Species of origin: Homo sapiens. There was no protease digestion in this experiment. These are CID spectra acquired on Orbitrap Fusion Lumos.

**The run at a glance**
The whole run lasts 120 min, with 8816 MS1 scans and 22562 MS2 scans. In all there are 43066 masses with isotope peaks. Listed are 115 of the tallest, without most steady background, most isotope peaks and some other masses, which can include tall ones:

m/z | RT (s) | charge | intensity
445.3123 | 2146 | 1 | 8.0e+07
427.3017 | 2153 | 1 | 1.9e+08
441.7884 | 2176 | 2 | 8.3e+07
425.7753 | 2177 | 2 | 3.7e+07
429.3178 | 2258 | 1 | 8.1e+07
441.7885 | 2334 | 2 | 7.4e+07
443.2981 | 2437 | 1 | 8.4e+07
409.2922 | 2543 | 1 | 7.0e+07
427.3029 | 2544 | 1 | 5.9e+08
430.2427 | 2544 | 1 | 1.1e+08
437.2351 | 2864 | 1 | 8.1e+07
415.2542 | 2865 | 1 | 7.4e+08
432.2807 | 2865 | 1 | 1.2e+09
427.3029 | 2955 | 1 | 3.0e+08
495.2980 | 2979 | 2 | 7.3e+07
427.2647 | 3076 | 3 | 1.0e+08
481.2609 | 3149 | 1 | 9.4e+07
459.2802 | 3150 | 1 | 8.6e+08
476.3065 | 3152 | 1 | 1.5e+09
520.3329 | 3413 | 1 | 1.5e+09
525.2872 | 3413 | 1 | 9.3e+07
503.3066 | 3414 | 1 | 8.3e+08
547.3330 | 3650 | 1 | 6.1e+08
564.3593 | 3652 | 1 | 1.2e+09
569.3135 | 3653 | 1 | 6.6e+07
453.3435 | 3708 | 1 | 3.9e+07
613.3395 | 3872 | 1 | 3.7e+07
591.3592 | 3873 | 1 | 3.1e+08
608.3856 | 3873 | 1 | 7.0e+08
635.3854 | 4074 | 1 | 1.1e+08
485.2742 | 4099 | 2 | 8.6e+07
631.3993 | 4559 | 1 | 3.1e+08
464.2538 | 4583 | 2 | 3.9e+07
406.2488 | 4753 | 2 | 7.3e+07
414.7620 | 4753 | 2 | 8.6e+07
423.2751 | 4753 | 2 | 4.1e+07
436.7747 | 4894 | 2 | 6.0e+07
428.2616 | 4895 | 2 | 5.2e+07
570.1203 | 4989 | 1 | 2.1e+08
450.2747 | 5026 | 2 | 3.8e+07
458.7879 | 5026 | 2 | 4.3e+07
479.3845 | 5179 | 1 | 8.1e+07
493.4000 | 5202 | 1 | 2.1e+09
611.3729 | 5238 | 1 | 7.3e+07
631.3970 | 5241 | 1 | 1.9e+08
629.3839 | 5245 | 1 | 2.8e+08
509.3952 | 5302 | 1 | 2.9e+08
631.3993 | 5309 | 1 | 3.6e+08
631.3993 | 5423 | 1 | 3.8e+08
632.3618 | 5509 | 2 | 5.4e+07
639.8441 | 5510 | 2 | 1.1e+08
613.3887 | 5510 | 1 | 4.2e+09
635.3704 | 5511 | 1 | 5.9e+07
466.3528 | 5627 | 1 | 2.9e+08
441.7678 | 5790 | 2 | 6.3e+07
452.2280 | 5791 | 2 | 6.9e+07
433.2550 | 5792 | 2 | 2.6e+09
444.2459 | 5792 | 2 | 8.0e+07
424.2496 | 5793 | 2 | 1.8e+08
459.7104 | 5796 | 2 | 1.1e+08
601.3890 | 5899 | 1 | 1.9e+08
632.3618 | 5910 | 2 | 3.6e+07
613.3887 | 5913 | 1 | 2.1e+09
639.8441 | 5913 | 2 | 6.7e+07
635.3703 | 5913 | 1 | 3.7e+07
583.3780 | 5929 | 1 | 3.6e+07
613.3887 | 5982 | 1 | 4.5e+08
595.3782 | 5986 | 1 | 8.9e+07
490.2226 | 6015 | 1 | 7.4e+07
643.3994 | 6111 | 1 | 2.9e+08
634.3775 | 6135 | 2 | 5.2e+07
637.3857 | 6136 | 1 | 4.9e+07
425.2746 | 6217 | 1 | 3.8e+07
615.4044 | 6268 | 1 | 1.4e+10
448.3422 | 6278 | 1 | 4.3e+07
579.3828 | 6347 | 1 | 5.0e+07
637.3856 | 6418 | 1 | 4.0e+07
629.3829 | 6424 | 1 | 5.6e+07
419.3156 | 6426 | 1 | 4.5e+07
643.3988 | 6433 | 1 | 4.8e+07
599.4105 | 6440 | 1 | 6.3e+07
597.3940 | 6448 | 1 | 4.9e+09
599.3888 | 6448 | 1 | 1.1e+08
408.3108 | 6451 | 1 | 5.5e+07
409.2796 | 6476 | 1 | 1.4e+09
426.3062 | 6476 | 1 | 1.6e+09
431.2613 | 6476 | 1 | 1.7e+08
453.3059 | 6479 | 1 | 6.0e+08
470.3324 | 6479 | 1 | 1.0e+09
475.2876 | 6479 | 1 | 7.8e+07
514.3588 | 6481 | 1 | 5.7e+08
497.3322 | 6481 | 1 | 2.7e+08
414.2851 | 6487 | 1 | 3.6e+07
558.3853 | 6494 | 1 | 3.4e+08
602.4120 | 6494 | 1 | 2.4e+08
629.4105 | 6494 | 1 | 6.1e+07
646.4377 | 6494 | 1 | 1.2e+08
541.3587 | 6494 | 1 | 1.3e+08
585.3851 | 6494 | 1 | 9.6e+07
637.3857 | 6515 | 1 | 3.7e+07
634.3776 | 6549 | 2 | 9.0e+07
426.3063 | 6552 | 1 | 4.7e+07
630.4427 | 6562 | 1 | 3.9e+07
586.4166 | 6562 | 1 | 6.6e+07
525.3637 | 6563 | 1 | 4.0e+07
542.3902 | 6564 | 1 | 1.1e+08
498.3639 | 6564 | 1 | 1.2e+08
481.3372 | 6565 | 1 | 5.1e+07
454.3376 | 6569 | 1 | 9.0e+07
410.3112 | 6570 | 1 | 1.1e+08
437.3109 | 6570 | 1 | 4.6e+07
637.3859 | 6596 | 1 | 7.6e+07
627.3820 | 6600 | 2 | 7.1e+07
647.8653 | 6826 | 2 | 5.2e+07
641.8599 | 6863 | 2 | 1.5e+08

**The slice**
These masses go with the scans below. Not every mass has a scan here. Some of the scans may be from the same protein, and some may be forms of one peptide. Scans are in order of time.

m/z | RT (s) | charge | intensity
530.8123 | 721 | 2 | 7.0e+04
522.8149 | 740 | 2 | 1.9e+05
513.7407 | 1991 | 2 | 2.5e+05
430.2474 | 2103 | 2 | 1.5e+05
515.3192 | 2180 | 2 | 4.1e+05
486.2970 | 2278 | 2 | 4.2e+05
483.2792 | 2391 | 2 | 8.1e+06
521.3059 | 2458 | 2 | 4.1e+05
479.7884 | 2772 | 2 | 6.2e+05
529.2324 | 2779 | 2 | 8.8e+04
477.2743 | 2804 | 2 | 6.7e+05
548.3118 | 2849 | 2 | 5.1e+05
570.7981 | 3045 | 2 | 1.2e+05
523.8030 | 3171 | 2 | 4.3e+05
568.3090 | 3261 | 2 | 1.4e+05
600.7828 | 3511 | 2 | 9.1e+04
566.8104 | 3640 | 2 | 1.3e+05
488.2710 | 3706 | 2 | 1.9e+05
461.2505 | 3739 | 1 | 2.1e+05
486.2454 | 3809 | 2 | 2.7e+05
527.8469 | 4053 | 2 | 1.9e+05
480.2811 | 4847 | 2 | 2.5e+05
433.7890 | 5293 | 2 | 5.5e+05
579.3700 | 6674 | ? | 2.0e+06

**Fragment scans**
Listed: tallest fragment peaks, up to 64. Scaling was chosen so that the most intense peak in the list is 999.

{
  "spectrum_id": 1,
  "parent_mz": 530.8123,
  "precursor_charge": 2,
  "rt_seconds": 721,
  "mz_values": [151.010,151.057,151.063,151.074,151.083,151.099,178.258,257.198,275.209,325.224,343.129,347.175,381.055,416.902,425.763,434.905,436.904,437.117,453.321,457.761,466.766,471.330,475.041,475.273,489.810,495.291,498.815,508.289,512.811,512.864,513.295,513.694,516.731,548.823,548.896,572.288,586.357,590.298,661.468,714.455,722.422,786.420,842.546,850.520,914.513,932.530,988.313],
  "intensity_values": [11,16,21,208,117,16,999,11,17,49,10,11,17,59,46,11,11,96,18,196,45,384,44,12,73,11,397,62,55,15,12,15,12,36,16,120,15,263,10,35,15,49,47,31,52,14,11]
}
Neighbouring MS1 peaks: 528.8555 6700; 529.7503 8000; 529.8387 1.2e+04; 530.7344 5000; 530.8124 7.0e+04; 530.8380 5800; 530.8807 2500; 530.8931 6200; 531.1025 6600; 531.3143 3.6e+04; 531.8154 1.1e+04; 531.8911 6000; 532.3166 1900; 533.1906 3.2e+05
What each peak is: y2 +KK 275.209, y4 +PV 471.330, y5 +D 586.357, y6 +K 714.455, y7 +K 842.546, y8^2+ +M(+15.99) 495.291, b3 +AM(+15.99)K 347.175, b4 +K 475.273, b5 +D 590.298, b7 +PV 786.420, b8 +K 914.513, b8^2+ 457.761, y2-H2O 257.198, y4-H2O 453.321, b5-H2O 572.288, b7-CH4SO 722.422, b8-CH4SO 850.520, parent-CH4SO^2+ 498.815, int(PVK) 325.224
Proposed sequence: AM(+15.99)KKDPVKK, probability 0.99
Protein: Heterogeneous nuclear ribonucleoprotein A/B (HNRNPAB, Q99729)

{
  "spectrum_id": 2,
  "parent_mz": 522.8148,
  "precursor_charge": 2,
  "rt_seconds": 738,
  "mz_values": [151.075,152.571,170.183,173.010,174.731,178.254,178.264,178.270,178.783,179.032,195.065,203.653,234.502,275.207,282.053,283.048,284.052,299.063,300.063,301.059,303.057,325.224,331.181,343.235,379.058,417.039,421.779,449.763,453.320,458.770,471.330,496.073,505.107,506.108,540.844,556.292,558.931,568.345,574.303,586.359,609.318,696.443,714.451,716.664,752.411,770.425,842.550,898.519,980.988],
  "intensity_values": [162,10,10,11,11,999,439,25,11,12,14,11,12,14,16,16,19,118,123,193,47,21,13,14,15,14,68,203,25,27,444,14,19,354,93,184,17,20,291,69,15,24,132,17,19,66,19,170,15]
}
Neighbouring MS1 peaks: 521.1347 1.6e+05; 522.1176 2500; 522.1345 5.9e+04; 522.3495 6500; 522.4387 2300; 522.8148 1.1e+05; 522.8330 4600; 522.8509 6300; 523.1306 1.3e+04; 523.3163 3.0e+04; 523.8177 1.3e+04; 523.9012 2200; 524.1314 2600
Relative to scan 1, the neutral mass is about 16.00 Da lighter. Recurring here: scan 1's y2, y4, y5, y6 and y7. Shifted by that mass, divided by the ion's charge: that scan's b3 to 331.181, b5 to 574.303, b7 to 770.425, b8 to 898.519, b8^2+ to 449.763.
What each peak is: y2 +KK 275.207, y4 +PV 471.330, y5 +D 586.359, y6 +K 714.451, y7 +K 842.550, y7^2+ 421.779, b3 +AMK 331.181, b5 +KD 574.303, b7 +PV 770.425, b8 +K 898.519, b8^2+ 449.763, y4-H2O 453.320, y5-H2O 568.345, y6-H2O 696.443, b5-H2O 556.292, b7-H2O 752.411, int(PVK) 325.224
Proposed sequence: AMKKDPVKK, probability 0.99
Protein: Heterogeneous nuclear ribonucleoprotein A/B (HNRNPAB, Q99729)

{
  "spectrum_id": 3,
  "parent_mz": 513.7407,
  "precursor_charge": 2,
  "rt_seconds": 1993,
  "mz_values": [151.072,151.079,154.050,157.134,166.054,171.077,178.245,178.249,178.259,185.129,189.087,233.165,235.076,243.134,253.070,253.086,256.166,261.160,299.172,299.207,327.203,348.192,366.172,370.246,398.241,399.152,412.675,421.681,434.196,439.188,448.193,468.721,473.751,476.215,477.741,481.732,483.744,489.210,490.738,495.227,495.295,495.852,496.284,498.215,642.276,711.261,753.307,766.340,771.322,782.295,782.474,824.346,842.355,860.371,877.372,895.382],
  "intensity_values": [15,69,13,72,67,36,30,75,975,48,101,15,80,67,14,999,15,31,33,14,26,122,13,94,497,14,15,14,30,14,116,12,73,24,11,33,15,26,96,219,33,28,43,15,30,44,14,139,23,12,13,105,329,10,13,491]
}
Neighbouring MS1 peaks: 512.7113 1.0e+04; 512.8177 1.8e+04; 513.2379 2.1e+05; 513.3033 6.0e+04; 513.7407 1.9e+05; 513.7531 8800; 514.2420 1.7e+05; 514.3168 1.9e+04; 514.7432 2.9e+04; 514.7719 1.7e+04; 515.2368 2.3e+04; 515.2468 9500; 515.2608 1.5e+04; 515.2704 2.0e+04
What each peak is: y5 642.276, y6 +E 771.322, y7 +A 842.355, y7^2+ 421.681, b2 +AL 185.129, b3 +A 256.166, b7 766.340, b8 +E 895.382, b8^2+ 448.193, y2-H2O 243.134, y6-H2O 753.307, y7-H2O 824.346, y7-H2O^2+ 412.675, b8-H2O 877.372, b8-H2O^2+ 439.188, a2 157.134
Proposed sequence: ALAEHEDEL, probability 0.99
Protein: Lysine-specific demethylase PHF2 (PHF2, O75151)

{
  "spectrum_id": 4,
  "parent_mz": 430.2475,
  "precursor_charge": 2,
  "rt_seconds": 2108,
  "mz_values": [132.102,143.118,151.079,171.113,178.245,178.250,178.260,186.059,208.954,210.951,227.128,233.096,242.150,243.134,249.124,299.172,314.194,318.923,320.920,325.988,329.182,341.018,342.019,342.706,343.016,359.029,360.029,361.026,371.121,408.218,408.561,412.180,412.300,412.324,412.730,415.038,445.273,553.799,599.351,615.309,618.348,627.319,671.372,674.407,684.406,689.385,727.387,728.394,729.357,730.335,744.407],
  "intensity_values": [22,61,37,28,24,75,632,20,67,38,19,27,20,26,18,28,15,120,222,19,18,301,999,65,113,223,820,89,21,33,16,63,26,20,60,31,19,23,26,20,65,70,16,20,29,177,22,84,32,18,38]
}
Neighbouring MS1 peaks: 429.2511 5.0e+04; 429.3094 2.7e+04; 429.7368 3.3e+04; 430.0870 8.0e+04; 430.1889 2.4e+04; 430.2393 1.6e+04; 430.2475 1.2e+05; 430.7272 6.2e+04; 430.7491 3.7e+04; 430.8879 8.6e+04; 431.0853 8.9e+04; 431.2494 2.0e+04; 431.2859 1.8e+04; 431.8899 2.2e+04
What each peak is: y1 +L 132.102, y6 618.348, y7 +A 689.385, b2 +GL 171.113, b3 +A 242.150, b4 +S 329.182, b7 +KAA 599.351, b8 +E 728.394, y2-H2O 243.134, y7-H2O 671.372, a2 143.118
Proposed sequence: GLASKAAEL, probability 0.90
Protein: Prefoldin subunit 2 (PFDN2, Q9UHV9)

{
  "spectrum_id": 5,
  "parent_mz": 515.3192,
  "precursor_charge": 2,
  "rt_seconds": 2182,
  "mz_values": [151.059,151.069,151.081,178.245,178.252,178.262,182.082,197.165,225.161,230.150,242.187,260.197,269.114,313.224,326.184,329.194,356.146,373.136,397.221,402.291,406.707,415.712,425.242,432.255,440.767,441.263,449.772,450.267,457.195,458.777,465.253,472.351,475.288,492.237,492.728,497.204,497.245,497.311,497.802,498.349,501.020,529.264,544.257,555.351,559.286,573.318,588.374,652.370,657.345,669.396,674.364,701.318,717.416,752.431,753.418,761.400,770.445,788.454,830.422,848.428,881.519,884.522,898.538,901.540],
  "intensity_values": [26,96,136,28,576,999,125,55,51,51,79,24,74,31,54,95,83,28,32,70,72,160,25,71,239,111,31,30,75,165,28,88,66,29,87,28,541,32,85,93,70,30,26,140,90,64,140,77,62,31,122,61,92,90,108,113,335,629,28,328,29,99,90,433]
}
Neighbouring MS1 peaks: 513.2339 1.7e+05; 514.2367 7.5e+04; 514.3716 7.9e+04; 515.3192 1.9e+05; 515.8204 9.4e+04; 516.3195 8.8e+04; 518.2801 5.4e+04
What each peak is: y2 +KL 260.197, y4 +NT 475.288, y5 +L 588.374, y6 +E 717.416, y7 +A 788.454, y8 +I 901.540, b2 +KI 242.187, b3 +A 313.224, b5 +EL 555.351, b6 +N 669.396, b7 +T 770.445, b8 +K 898.538, b8^2+ 449.772, b2-NH3 225.161, b4-NH3 425.242, b6-NH3 652.370, b7-H2O 752.431, b7-NH3 753.418, b8-NH3 881.519, b8-H2O^2+ 440.767, b8-NH3^2+ 441.263
Proposed sequence: KIAELNTKL, probability 0.99
Protein: Dystonin (DST, Q03001)

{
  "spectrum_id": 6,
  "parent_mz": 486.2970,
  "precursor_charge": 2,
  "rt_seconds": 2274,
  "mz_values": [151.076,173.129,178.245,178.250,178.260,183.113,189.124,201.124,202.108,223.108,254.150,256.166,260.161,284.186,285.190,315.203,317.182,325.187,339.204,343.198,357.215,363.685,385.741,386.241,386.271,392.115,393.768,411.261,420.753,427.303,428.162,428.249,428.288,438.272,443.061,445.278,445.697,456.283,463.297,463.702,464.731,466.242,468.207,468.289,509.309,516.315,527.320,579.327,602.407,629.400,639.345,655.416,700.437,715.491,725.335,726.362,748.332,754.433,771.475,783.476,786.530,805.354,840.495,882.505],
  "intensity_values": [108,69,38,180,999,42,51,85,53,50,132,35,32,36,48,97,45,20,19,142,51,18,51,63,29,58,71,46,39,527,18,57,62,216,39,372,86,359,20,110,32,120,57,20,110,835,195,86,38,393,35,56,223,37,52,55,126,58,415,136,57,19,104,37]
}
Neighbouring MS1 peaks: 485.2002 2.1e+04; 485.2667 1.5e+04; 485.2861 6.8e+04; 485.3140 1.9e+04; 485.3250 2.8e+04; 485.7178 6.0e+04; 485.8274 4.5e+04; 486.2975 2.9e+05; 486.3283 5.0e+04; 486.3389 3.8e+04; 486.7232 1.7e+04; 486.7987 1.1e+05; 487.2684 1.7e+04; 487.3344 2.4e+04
What each peak is: y2 +GL 189.124, y3 +Q 317.182, y4 +K 445.278, y5 +A 516.315, y6 +L 629.400, y6^2+ 315.203, y7 +A 700.437, y8 +A 771.475, y8^2+ 386.241, b2 +VT 201.124, b4 +AA 343.198, b5 +L 456.283, b6 +A 527.320, b7 +K 655.416, b8 +Q 783.476, b9 +G 840.495, b9^2+ 420.753, y4-NH3 428.249, b2-H2O 183.113, b3-H2O 254.150, b4-H2O 325.187, b5-H2O 438.272, b6-H2O 509.309, a2 173.129, a5 428.288, int(AAL) 256.166, int(TAAL) 357.215
Proposed sequence: VTAALAKQGL, probability 0.99
Protein: Microtubule-associated protein 2 (MAP2, P11137)

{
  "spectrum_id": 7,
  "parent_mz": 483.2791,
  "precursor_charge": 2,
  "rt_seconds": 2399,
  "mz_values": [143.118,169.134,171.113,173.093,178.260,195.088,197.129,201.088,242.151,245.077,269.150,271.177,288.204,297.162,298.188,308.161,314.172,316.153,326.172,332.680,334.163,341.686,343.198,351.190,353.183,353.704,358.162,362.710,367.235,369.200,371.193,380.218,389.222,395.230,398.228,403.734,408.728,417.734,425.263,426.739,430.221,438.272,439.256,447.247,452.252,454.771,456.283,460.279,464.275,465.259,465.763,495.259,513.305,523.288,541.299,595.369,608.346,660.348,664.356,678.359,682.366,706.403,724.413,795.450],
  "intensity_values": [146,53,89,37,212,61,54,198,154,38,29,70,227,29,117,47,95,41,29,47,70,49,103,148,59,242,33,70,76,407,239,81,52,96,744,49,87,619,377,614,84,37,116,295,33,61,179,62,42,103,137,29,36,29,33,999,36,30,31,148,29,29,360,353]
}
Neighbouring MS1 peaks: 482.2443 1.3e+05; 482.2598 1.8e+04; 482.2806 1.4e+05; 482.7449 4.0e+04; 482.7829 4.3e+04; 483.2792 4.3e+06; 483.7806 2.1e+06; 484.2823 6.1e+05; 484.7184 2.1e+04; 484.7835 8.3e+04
What each peak is: y2 +RL 288.204, y3 +H 425.263, y5 +LG 595.369, y5^2+ 298.188, y6 +E 724.413, y6^2+ 362.710, y7 +A 795.450, y7^2+ 398.228, y8^2+ +L 454.771, b2 +GL 171.113, b3 +A 242.151, b4 +E 371.193, b6 +LG 541.299, b7 +H 678.359, b8^2+ +R 417.734, y2-NH3 271.177, y4-H2O 464.275, y4-NH3 465.259, y6-H2O 706.403, y6-H2O^2+ 353.704, y7-H2O^2+ 389.222, b4-H2O 353.183, b6-H2O 523.288, b7-H2O 660.348, b8-H2O^2+ 408.728, a2 143.118, a4 343.198, a6 513.305, int(AE-CO) 173.093, int(GH) 195.088, int(AE) 201.088, int(LAE) 314.172, int(GHR) 351.190
Proposed sequence: GLAELGHRL, probability 0.98
Protein: Pre-B-cell leukemia transcription factor-interacting protein 1 (PBXIP1, Q96AQ6)

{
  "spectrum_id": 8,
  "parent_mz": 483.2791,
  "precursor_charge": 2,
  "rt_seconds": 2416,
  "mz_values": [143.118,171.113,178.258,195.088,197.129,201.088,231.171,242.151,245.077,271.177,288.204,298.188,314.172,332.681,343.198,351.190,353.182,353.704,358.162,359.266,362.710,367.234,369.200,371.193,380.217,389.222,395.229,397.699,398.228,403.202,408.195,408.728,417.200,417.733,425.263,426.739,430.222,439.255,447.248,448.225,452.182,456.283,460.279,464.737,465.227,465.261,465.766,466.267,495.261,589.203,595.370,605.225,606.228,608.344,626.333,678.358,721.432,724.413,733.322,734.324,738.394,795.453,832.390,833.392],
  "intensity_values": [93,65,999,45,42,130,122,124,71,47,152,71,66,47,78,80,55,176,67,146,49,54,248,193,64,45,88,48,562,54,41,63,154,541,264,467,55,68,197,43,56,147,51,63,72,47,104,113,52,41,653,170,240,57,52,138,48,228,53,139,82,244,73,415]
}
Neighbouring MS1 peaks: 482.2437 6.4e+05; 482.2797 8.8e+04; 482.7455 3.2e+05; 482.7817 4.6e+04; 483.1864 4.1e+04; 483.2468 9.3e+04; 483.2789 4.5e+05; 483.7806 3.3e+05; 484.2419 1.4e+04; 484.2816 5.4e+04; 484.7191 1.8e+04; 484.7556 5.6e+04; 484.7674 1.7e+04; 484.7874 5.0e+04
The same precursor as scan 7 and at about the same time. Recurring here: scan 7's y2, y3, y5, y5^2+, y6, y6^2+, y7 and y7^2+.
What each peak is: y2 +RL 288.204, y3 +H 425.263, y5 +LG 595.370, y5^2+ 298.188, y6 +E 724.413, y6^2+ 362.710, y7 +A 795.453, y7^2+ 398.228, b2 +GL 171.113, b3 +A 242.151, b4 +E 371.193, b7 +LGH 678.358, b8^2+ +R 417.733, y2-NH3 271.177, y4-NH3 465.261, y6-H2O^2+ 353.704, y7-H2O^2+ 389.222, b4-H2O 353.182, b5-H2O 466.267, b8-H2O^2+ 408.728, a2 143.118, a4 343.198, int(GH) 195.088, int(AE) 201.088, int(LAE) 314.172, int(GHR) 351.190
Proposed sequence: GLAELGHRL, probability 0.95
Protein: Pre-B-cell leukemia transcription factor-interacting protein 1 (PBXIP1, Q96AQ6)
Probable co-eluting peptide: DEM(+15.99)NVKVL [z=2] - y2 231.171, b2 245.077, y3 359.266, b5 605.225, b6 733.322, b7 832.390

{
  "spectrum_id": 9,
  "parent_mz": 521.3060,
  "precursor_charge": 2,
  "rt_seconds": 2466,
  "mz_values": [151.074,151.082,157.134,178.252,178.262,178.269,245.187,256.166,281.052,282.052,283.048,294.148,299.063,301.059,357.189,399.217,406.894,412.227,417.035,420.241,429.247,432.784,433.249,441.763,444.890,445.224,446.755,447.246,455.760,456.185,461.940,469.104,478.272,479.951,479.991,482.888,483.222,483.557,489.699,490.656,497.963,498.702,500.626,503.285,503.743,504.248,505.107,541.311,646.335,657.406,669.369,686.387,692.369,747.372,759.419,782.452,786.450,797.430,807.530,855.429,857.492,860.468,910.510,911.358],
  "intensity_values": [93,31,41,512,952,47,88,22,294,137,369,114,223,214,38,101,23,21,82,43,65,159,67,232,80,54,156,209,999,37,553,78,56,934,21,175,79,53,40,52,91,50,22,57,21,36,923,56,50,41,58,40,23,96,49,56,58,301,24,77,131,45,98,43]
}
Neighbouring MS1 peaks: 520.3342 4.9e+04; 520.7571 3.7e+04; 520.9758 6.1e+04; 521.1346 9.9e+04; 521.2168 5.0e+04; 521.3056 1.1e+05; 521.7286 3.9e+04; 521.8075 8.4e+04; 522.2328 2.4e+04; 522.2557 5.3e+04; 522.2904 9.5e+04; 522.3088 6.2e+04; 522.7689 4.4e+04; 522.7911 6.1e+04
What each peak is: y2 +LI 245.187, y5 +RQQ 657.406, y6 +E 786.450, y7 +A 857.492, y7^2+ 429.247, b3 +ALA 256.166, b5 +ER 541.311, b6 +Q 669.369, b7 +Q 797.430, b7^2+ 399.217, b8 +L 910.510, b8^2+ 455.760, y7-H2O^2+ 420.241, b8-H2O^2+ 446.755, b8-NH3^2+ 447.246, a2 157.134, int(AER) 357.189
Proposed sequence: ALAERQQLI, probability 0.98
Protein: RNA-binding protein 5 (RBM5, P52756)

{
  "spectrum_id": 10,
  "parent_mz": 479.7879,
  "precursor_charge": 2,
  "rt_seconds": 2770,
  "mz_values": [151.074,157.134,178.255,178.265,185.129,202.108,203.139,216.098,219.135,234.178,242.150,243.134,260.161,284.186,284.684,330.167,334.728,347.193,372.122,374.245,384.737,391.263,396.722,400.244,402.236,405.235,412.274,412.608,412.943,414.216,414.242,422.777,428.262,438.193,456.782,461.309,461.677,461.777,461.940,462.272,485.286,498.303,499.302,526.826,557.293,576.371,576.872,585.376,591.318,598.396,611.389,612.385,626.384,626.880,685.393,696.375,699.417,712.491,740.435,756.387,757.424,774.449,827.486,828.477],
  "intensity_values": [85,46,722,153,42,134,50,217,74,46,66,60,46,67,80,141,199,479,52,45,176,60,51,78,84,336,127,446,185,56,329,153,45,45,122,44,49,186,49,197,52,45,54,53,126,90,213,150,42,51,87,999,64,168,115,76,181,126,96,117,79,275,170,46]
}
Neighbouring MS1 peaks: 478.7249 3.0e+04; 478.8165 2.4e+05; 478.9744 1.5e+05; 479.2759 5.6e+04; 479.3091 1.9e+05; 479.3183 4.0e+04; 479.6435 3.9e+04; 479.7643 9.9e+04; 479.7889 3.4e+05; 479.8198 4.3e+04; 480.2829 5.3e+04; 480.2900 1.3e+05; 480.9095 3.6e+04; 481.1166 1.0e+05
What each peak is: y2 +QL 260.161, y3 +S 347.193, y7 774.449, b2 +AL 185.129, b4 +SR 428.262, b5 +A 499.302, b6 +L 612.385, b7 +S 699.417, b8^2+ +Q 414.242, y2-H2O 242.150, y2-NH3 243.134, y3-NH3 330.167, y7-NH3 757.424, b8-H2O^2+ 405.235, a2 157.134
Proposed sequence: ALSRALSQL, probability 0.99
Protein: Sorting nexin-1 (SNX1, Q13596) (or a close relative)

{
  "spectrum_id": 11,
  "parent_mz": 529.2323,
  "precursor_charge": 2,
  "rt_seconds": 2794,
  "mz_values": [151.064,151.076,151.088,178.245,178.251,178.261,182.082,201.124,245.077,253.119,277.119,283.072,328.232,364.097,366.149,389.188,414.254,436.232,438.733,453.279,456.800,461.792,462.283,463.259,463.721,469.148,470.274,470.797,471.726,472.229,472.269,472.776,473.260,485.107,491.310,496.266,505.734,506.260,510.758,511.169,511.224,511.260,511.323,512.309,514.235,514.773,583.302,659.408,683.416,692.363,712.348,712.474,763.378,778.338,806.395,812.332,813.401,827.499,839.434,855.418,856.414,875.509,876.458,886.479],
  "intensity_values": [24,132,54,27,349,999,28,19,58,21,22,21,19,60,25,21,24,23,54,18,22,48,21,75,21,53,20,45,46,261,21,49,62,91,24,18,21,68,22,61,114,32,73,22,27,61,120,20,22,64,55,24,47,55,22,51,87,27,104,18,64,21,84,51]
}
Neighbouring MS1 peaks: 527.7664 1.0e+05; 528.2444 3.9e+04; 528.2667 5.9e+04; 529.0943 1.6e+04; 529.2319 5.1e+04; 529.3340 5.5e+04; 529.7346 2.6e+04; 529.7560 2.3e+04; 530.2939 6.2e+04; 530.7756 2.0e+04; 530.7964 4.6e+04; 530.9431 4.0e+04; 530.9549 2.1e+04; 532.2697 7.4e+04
What each peak is: y3 +RNF 436.232, y4 +F 583.302, y5 +E 712.348, y6 +T 813.401, y7^2+ +E 471.726, b2 +DE 245.077, b6 778.338
Proposed sequence: DETEFRNF, probability 0.90
Protein: RNA transcription, translation and transport factor protein (RTRAF, Q9Y224)

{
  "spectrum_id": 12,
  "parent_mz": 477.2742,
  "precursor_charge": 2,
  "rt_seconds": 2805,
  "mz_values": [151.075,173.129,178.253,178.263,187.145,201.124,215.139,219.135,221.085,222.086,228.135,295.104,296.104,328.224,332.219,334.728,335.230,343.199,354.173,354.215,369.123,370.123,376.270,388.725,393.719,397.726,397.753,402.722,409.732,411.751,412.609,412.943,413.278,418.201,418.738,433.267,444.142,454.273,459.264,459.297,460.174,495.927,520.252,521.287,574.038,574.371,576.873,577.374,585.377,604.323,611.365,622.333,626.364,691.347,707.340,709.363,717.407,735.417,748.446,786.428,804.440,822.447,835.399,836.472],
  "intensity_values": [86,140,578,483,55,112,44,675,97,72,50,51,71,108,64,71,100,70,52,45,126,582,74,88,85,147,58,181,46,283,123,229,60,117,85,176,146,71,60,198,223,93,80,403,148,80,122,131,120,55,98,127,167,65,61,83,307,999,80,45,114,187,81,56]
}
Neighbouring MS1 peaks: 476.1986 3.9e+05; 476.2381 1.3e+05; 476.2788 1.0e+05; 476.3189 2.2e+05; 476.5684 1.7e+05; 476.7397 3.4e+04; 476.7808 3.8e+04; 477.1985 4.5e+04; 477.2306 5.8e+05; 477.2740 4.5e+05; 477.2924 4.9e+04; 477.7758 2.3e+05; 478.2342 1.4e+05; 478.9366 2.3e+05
What each peak is: y2 +SL 219.135, y3 +I 332.219, y4 +T 433.267, b2 +VQ 228.135, b5 +HGV 521.287, b6 +T 622.333, b7 +I 735.417, b8 +S 822.447, y2-H2O 201.124, y8-H2O 836.472, y8-H2O^2+ 418.738, b6-H2O 604.323, b7-H2O 717.407, b8-H2O 804.440, b8-H2O^2+ 402.722
Proposed sequence: VQHGVTISL, probability 0.90; else NVGHLTLSI, probability 0.10
More than one sequence is compatible with the scan.
Protein: CX3C chemokine receptor 1 (CX3CR1, P49238)

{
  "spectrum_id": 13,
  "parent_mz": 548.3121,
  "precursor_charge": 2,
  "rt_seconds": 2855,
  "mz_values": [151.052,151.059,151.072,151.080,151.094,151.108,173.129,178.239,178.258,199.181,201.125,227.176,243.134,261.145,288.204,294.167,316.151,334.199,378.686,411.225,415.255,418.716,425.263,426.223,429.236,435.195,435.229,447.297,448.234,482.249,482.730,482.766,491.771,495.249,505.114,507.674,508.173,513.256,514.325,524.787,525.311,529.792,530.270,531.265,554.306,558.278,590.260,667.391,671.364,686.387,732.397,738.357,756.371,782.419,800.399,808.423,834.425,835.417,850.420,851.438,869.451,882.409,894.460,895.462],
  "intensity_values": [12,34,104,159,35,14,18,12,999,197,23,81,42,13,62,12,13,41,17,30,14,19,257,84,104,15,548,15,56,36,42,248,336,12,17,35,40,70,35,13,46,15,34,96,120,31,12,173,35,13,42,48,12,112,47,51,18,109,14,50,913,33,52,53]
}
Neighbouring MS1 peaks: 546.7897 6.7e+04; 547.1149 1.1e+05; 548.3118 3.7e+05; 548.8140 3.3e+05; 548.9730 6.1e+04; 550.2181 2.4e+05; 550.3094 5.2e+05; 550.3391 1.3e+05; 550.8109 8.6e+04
What each peak is: y2 +RL 288.204, y3 +H 425.263, y4 +E 554.306, y5 +L 667.391, y5^2+ 334.199, y6 +D 782.419, y7 +S 869.451, y7^2+ 435.229, y8^2+ +I 491.771, b2 +LI 227.176, b4 +SD 429.236, b6 +LE 671.364, b7 +H 808.423, b8^2+ +R 482.766, y7-H2O 851.438, y7-H2O^2+ 426.223, b4-H2O 411.225, a2 199.181, int(IS-CO) 173.129, int(IS) 201.125, int(LE) 243.134, int(HR) 294.167, int(ISD) 316.151
Proposed sequence: LISDLEHRL, probability 0.99
Protein: Tripartite motif-containing protein 5 (TRIM5, Q9C035)

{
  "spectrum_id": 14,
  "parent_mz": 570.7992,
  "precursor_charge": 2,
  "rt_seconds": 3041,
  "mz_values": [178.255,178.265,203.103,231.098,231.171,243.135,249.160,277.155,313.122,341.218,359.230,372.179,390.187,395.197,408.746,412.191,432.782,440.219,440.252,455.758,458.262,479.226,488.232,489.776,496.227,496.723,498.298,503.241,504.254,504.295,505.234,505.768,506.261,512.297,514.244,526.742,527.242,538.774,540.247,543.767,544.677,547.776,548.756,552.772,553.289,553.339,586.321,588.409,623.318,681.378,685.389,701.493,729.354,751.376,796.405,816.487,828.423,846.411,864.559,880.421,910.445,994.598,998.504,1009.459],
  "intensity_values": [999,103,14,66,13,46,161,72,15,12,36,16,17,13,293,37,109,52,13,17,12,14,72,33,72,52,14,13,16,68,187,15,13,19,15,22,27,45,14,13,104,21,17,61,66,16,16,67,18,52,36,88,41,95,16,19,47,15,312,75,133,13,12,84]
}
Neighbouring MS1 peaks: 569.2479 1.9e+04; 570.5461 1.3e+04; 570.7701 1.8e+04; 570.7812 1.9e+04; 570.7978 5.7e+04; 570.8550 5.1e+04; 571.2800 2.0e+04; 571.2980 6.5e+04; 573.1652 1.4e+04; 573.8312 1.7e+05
What each peak is: y2 +VL 231.171, y3 +Q 359.230, b2 +YL 277.155, y3-H2O 341.218, a2 249.160
Proposed sequence: YLLDNYQVL, probability 0.70
Protein: Cilia- and flagella-associated protein 54 (CFAP54, Q96N23), if the peptide is right
Probable co-eluting peptide: TENDIRVM(+15.99)F [z=2] - b2 231.098, y2 313.122, y3 412.191, y5 681.378, b6 729.354, y6 796.405, b7 828.423, y7 910.445

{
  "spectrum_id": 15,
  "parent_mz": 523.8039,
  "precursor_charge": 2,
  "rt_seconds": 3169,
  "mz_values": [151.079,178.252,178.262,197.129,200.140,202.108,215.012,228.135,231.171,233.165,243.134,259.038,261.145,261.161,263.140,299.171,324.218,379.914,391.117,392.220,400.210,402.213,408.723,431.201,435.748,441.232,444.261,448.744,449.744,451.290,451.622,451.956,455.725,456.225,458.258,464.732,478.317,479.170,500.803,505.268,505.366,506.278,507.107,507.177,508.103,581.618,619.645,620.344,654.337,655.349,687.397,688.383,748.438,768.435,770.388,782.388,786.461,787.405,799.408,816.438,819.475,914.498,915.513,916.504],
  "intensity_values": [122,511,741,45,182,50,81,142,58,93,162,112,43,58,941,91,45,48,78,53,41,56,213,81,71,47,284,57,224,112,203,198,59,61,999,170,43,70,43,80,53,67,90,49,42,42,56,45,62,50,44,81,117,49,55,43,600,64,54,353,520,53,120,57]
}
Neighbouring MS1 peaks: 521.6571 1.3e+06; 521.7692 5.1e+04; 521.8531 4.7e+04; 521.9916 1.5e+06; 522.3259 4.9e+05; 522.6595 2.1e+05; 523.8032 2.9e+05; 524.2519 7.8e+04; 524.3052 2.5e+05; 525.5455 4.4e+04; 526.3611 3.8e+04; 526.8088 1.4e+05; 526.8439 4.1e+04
What each peak is: y2 +VL 231.171, y5 +FNQ 620.344, y6 +K 748.438, y7 +A 819.475, b2 +NL 228.135, b3 +A 299.171, b6 +KFN 688.383, b7 +Q 816.438, b7^2+ 408.723, b8 +V 915.513, b8^2+ 458.258, b7-NH3 799.408, b7-NH3^2+ 400.210, b8-NH3^2+ 449.744, a2 200.140
Proposed sequence: NLAKFNQVL, probability 0.99
Protein: 26S proteasome non-ATPase regulatory subunit 3 (PSMD3, O43242)

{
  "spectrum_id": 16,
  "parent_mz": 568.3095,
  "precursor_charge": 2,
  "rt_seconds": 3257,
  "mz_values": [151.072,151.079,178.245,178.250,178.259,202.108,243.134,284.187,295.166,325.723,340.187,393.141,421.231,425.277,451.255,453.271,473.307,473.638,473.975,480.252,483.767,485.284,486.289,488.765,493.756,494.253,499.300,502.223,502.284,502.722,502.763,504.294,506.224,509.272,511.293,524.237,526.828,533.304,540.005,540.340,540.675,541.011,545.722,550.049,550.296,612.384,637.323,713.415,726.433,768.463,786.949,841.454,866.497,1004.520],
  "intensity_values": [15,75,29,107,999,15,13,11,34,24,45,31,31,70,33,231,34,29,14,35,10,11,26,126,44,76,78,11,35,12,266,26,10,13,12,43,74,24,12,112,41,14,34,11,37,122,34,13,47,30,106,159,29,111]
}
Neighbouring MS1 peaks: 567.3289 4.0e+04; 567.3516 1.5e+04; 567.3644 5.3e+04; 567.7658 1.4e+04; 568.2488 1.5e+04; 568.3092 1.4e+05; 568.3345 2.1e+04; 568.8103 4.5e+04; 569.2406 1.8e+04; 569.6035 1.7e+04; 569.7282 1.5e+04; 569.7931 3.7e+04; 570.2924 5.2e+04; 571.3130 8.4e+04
What each peak is: y2 +YI 295.166, y4 +ND 524.237, y5 +I 637.323, b4 499.300, b5 +I 612.384, b6 +N 726.433, b7 +D 841.454, b7^2+ 421.231, b8 +Y 1004.520, b8^2+ 502.763, y4-H2O 506.224, b8-H2O^2+ 493.756, b8-NH3^2+ 494.253, int(NDY) 393.141
Proposed sequence: RQTIINDYI, probability 0.65; else RQTILNDYI, probability 0.35
Leucine and isoleucine cannot be told apart here.
Protein: Nuclear receptor corepressor 2 (NCOR2, Q9Y618) (or a close relative)

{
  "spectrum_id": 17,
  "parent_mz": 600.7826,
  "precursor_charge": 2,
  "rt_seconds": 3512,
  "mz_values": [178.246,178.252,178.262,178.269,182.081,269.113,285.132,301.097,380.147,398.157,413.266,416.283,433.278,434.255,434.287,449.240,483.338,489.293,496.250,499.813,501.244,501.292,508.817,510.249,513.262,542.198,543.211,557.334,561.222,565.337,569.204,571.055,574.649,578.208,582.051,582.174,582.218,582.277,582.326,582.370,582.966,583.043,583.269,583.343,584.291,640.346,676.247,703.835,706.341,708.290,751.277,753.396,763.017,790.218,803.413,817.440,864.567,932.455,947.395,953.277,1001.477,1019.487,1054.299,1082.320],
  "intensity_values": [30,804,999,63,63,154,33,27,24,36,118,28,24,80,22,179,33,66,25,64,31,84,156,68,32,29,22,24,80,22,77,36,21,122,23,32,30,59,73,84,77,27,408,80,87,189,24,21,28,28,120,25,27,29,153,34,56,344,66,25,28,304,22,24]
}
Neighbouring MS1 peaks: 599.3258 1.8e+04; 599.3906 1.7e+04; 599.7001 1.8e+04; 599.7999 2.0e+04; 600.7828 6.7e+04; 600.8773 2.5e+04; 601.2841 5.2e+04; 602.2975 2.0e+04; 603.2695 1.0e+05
What each peak is: y1 +Y 182.081, y2 +S 269.113, y3 +E 398.157, y4 +Y 561.222, y5 +F 708.290, b5 640.346, b6 +Y 803.413, b7 +E 932.455, b8 +S 1019.487, b8^2+ 510.249, y3-H2O 380.147, y4-H2O 543.211, b8-H2O 1001.477, b8-H2O^2+ 501.244
Proposed sequence: LEHLFYESY, probability 0.99
Protein: ATP-binding cassette sub-family A member 9 (ABCA9, Q8IUA7)

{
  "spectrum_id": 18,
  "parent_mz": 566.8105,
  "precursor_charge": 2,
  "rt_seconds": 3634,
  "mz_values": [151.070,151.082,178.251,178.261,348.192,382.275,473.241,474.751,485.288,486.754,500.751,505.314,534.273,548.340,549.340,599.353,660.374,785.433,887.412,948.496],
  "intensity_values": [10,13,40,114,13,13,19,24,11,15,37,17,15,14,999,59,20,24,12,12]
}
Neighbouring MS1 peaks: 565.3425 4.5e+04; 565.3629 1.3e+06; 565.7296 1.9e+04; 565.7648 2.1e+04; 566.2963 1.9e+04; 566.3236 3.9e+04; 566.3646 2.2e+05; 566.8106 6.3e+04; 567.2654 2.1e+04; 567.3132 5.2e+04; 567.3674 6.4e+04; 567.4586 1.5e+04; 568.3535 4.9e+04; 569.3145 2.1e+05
What each peak is: y5 599.353, y6 +W 785.433, y7 +Y 948.496, y7^2+ 474.751, b3 +ALY 348.192, b4 +W 534.273
Proposed sequence: ALYWPLNQK, probability 0.90
Protein: Matrix metalloproteinase-19 (MMP19, Q99542)

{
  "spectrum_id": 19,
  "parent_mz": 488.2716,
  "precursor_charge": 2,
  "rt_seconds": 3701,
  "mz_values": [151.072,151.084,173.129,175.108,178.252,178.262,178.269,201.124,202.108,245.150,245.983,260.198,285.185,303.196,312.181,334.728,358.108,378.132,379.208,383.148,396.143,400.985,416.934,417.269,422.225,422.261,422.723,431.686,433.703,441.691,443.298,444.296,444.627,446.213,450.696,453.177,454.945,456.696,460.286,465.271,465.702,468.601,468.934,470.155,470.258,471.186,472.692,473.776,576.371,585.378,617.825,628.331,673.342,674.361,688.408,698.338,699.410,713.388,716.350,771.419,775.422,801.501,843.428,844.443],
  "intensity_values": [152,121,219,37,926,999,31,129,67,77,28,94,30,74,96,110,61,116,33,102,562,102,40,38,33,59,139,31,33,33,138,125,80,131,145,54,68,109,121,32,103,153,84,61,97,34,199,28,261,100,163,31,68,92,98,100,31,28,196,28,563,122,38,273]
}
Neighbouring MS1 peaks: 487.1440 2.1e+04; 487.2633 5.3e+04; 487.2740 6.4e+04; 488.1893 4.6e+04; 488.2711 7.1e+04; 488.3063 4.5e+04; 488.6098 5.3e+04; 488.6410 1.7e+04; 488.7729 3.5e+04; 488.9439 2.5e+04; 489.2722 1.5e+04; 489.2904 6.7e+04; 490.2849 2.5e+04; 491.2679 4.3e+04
What each peak is: y2 +KL 260.198, y7 775.422, b2 +SL 201.124, b7 716.350, b8 +K 844.443, b8^2+ 422.723, y7-H2O^2+ 379.208, b7-H2O 698.338, a2 173.129
Proposed sequence: SLLSDAEKL, probability 0.30; else SLSDELAKL, probability 0.15; else SISAEVEKI, probability 0.15
More than one sequence is compatible with the scan.

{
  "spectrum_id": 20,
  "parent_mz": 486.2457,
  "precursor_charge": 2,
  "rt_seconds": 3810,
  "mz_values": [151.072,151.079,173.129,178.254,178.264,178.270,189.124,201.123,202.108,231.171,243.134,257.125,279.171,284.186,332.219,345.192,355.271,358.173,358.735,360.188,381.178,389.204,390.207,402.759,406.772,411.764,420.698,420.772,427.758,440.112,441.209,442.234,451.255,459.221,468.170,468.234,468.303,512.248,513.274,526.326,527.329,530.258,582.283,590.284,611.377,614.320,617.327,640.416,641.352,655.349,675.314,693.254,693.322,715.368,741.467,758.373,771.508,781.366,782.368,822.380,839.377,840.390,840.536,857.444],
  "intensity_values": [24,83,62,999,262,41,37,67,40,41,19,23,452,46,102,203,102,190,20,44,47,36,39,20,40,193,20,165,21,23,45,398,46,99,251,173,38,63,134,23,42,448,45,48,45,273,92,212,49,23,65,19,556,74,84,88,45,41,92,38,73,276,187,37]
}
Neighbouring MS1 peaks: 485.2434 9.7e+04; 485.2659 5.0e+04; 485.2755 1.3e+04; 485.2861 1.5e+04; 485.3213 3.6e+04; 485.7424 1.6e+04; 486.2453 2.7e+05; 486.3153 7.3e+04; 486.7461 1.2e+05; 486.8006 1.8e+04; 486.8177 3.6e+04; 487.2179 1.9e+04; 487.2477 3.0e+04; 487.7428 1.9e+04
What each peak is: y2 +FL 279.171, y3 +Y 442.234, y4 +A 513.274, y5 +T 614.320, y6 +T 715.368, b3 +GQA 257.125, b4 +T 358.173, b5 +T 459.221, b6 +A 530.258, b7 +Y 693.322, b8 +F 840.390, b5-H2O 441.209, b6-H2O 512.248, b7-H2O 675.314, b8-H2O 822.380
Proposed sequence: GQATTAYFL, probability 0.99
Protein: HLA class II histocompatibility antigen gamma chain (CD74, P04233)

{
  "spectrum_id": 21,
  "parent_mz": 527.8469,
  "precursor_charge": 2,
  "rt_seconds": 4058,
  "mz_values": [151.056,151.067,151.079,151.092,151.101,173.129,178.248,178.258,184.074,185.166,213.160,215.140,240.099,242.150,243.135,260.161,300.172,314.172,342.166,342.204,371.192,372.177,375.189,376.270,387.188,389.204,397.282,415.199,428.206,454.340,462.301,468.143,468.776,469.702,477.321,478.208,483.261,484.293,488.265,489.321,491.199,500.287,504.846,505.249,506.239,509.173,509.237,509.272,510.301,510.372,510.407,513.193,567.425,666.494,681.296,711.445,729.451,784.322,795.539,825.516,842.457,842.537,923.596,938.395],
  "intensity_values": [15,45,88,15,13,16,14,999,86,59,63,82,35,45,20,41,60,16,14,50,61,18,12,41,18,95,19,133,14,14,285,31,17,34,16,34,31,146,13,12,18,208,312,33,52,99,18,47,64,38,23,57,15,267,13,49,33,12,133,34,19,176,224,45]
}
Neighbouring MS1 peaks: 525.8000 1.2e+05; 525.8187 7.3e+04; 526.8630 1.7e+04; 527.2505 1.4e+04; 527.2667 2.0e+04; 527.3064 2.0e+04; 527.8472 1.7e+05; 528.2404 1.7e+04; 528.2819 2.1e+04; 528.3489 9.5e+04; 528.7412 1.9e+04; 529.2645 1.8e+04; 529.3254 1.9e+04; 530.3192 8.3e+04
What each peak is: y2 +QI 260.161, y3 +E 389.204, y6 +KIV 729.451, y7 +L 842.537, b2 +VL 213.160, b4 +LK 454.340, b5 +I 567.425, b6 +V 666.494, b7 +E 795.539, b8 +Q 923.596, b8^2+ 462.301, y2-H2O 242.150, y2-NH3 243.135, y3-H2O 371.192, y3-NH3 372.177, y6-H2O 711.445, y7-NH3 825.516, a2 185.166, int(IVE) 342.204
Proposed sequence: VLLKIVEQI, probability 0.99
Protein: Fermitin family homolog 3 (FERMT3, Q86UX7)

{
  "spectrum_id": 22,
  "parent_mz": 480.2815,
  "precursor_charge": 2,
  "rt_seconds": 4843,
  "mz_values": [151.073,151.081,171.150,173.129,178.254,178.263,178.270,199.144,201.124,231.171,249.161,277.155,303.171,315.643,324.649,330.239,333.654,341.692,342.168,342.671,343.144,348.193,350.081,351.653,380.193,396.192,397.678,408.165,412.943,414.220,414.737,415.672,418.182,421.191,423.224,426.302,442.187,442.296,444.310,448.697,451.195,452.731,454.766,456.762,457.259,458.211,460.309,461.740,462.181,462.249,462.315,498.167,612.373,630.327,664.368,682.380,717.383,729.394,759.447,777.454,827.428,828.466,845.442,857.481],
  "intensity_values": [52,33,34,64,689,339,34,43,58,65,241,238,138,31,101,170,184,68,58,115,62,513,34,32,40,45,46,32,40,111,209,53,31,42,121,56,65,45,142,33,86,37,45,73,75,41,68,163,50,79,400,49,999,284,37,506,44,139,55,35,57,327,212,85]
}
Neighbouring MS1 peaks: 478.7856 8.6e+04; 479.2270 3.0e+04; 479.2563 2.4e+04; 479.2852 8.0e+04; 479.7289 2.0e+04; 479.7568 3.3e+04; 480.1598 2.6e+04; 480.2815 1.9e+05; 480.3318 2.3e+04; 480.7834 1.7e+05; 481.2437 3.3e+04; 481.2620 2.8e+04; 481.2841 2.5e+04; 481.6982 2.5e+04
What each peak is: y2 +VI 231.171, y3 +V 330.239, y6 +PGQ 612.373, y7 +F 759.447, b2 +SL 201.124, b3 +F 348.193, b6 +PGQ 630.327, b7 +V 729.394, b8 +V 828.466, a2 173.129
Proposed sequence: SLFPGQVVI, probability 0.99
Protein: DNA polymerase alpha subunit B (POLA2, Q14181)

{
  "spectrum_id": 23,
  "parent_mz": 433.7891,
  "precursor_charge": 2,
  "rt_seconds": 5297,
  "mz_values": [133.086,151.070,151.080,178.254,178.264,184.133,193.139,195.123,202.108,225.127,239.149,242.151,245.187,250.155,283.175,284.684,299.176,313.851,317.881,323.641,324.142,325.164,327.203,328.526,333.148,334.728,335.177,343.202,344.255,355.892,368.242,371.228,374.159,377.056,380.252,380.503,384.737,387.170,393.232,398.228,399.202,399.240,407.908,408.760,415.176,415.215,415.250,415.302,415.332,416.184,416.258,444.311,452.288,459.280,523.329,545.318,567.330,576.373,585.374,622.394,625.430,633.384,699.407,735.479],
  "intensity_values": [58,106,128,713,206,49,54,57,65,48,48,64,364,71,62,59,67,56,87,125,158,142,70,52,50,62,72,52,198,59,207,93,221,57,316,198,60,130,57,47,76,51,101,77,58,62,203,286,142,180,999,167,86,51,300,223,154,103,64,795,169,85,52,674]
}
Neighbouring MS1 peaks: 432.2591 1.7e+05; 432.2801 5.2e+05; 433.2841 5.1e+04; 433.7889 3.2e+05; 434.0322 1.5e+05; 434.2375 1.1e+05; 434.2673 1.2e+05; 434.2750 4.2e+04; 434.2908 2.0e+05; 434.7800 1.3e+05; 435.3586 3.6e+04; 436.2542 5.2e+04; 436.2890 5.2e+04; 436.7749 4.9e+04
What each peak is: y2 +IL 245.187, y3 +V 344.255, y6 +PIA 625.430, b3 +GLA 242.151, b5 +PI 452.288, b6 +A 523.329, b7 +V 622.394, b8 +I 735.479
Proposed sequence: GLAPIAVIL, probability 0.85
Protein: Dystonin (DST, Q03001)

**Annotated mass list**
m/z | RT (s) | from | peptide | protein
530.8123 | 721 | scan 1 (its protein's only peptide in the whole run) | AM(+15.99)KKDPVKK | HNRNPAB (rests on one peptide)
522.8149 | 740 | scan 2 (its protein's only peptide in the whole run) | AMKKDPVKK | HNRNPAB (rests on one peptide)
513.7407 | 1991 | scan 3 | ALAEHEDEL | PHF2
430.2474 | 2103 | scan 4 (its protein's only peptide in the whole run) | GLASKAAEL | PFDN2 (rests on one peptide)
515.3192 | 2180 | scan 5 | KIAELNTKL | DST
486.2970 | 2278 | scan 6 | VTAALAKQGL | MAP2
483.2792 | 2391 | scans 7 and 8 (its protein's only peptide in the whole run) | GLAELGHRL | PBXIP1 (rests on one peptide)
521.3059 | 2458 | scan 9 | ALAERQQLI | RBM5
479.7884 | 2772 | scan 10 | ALSRALSQL | SNX1 (or a close relative)
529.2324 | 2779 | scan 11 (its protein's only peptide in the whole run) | DETEFRNF | RTRAF (rests on one peptide)
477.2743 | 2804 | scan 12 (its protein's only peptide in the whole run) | VQHGVTISL | CX3CR1 (rests on one peptide)
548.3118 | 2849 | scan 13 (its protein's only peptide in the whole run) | LISDLEHRL | TRIM5 (rests on one peptide)
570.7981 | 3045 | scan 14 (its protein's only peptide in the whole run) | YLLDNYQVL (uncertain) | CFAP54, if the peptide is right (rests on one peptide)
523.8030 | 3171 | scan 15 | NLAKFNQVL | PSMD3
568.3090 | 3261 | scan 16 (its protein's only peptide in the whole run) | RQTIINDYI (I or L uncertain) | NCOR2 (or a close relative) (rests on one peptide)
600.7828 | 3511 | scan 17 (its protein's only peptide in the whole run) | LEHLFYESY | ABCA9 (rests on one peptide)
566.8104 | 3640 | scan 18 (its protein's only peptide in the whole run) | ALYWPLNQK | MMP19 (rests on one peptide)
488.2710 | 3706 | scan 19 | SLLSDAEKL (only a guess) | -
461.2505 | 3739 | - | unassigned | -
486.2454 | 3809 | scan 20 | GQATTAYFL | CD74
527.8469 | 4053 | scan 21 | VLLKIVEQI | FERMT3
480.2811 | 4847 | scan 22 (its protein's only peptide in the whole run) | SLFPGQVVI | POLA2 (rests on one peptide)
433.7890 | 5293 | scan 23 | GLAPIAVIL | DST
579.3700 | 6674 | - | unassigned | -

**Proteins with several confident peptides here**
- Scans 5 and 23: 2 peptides of Dystonin (DST, Q03001). These scans cover residues 3441-3449 and 4504-4512 of its 7570 residues.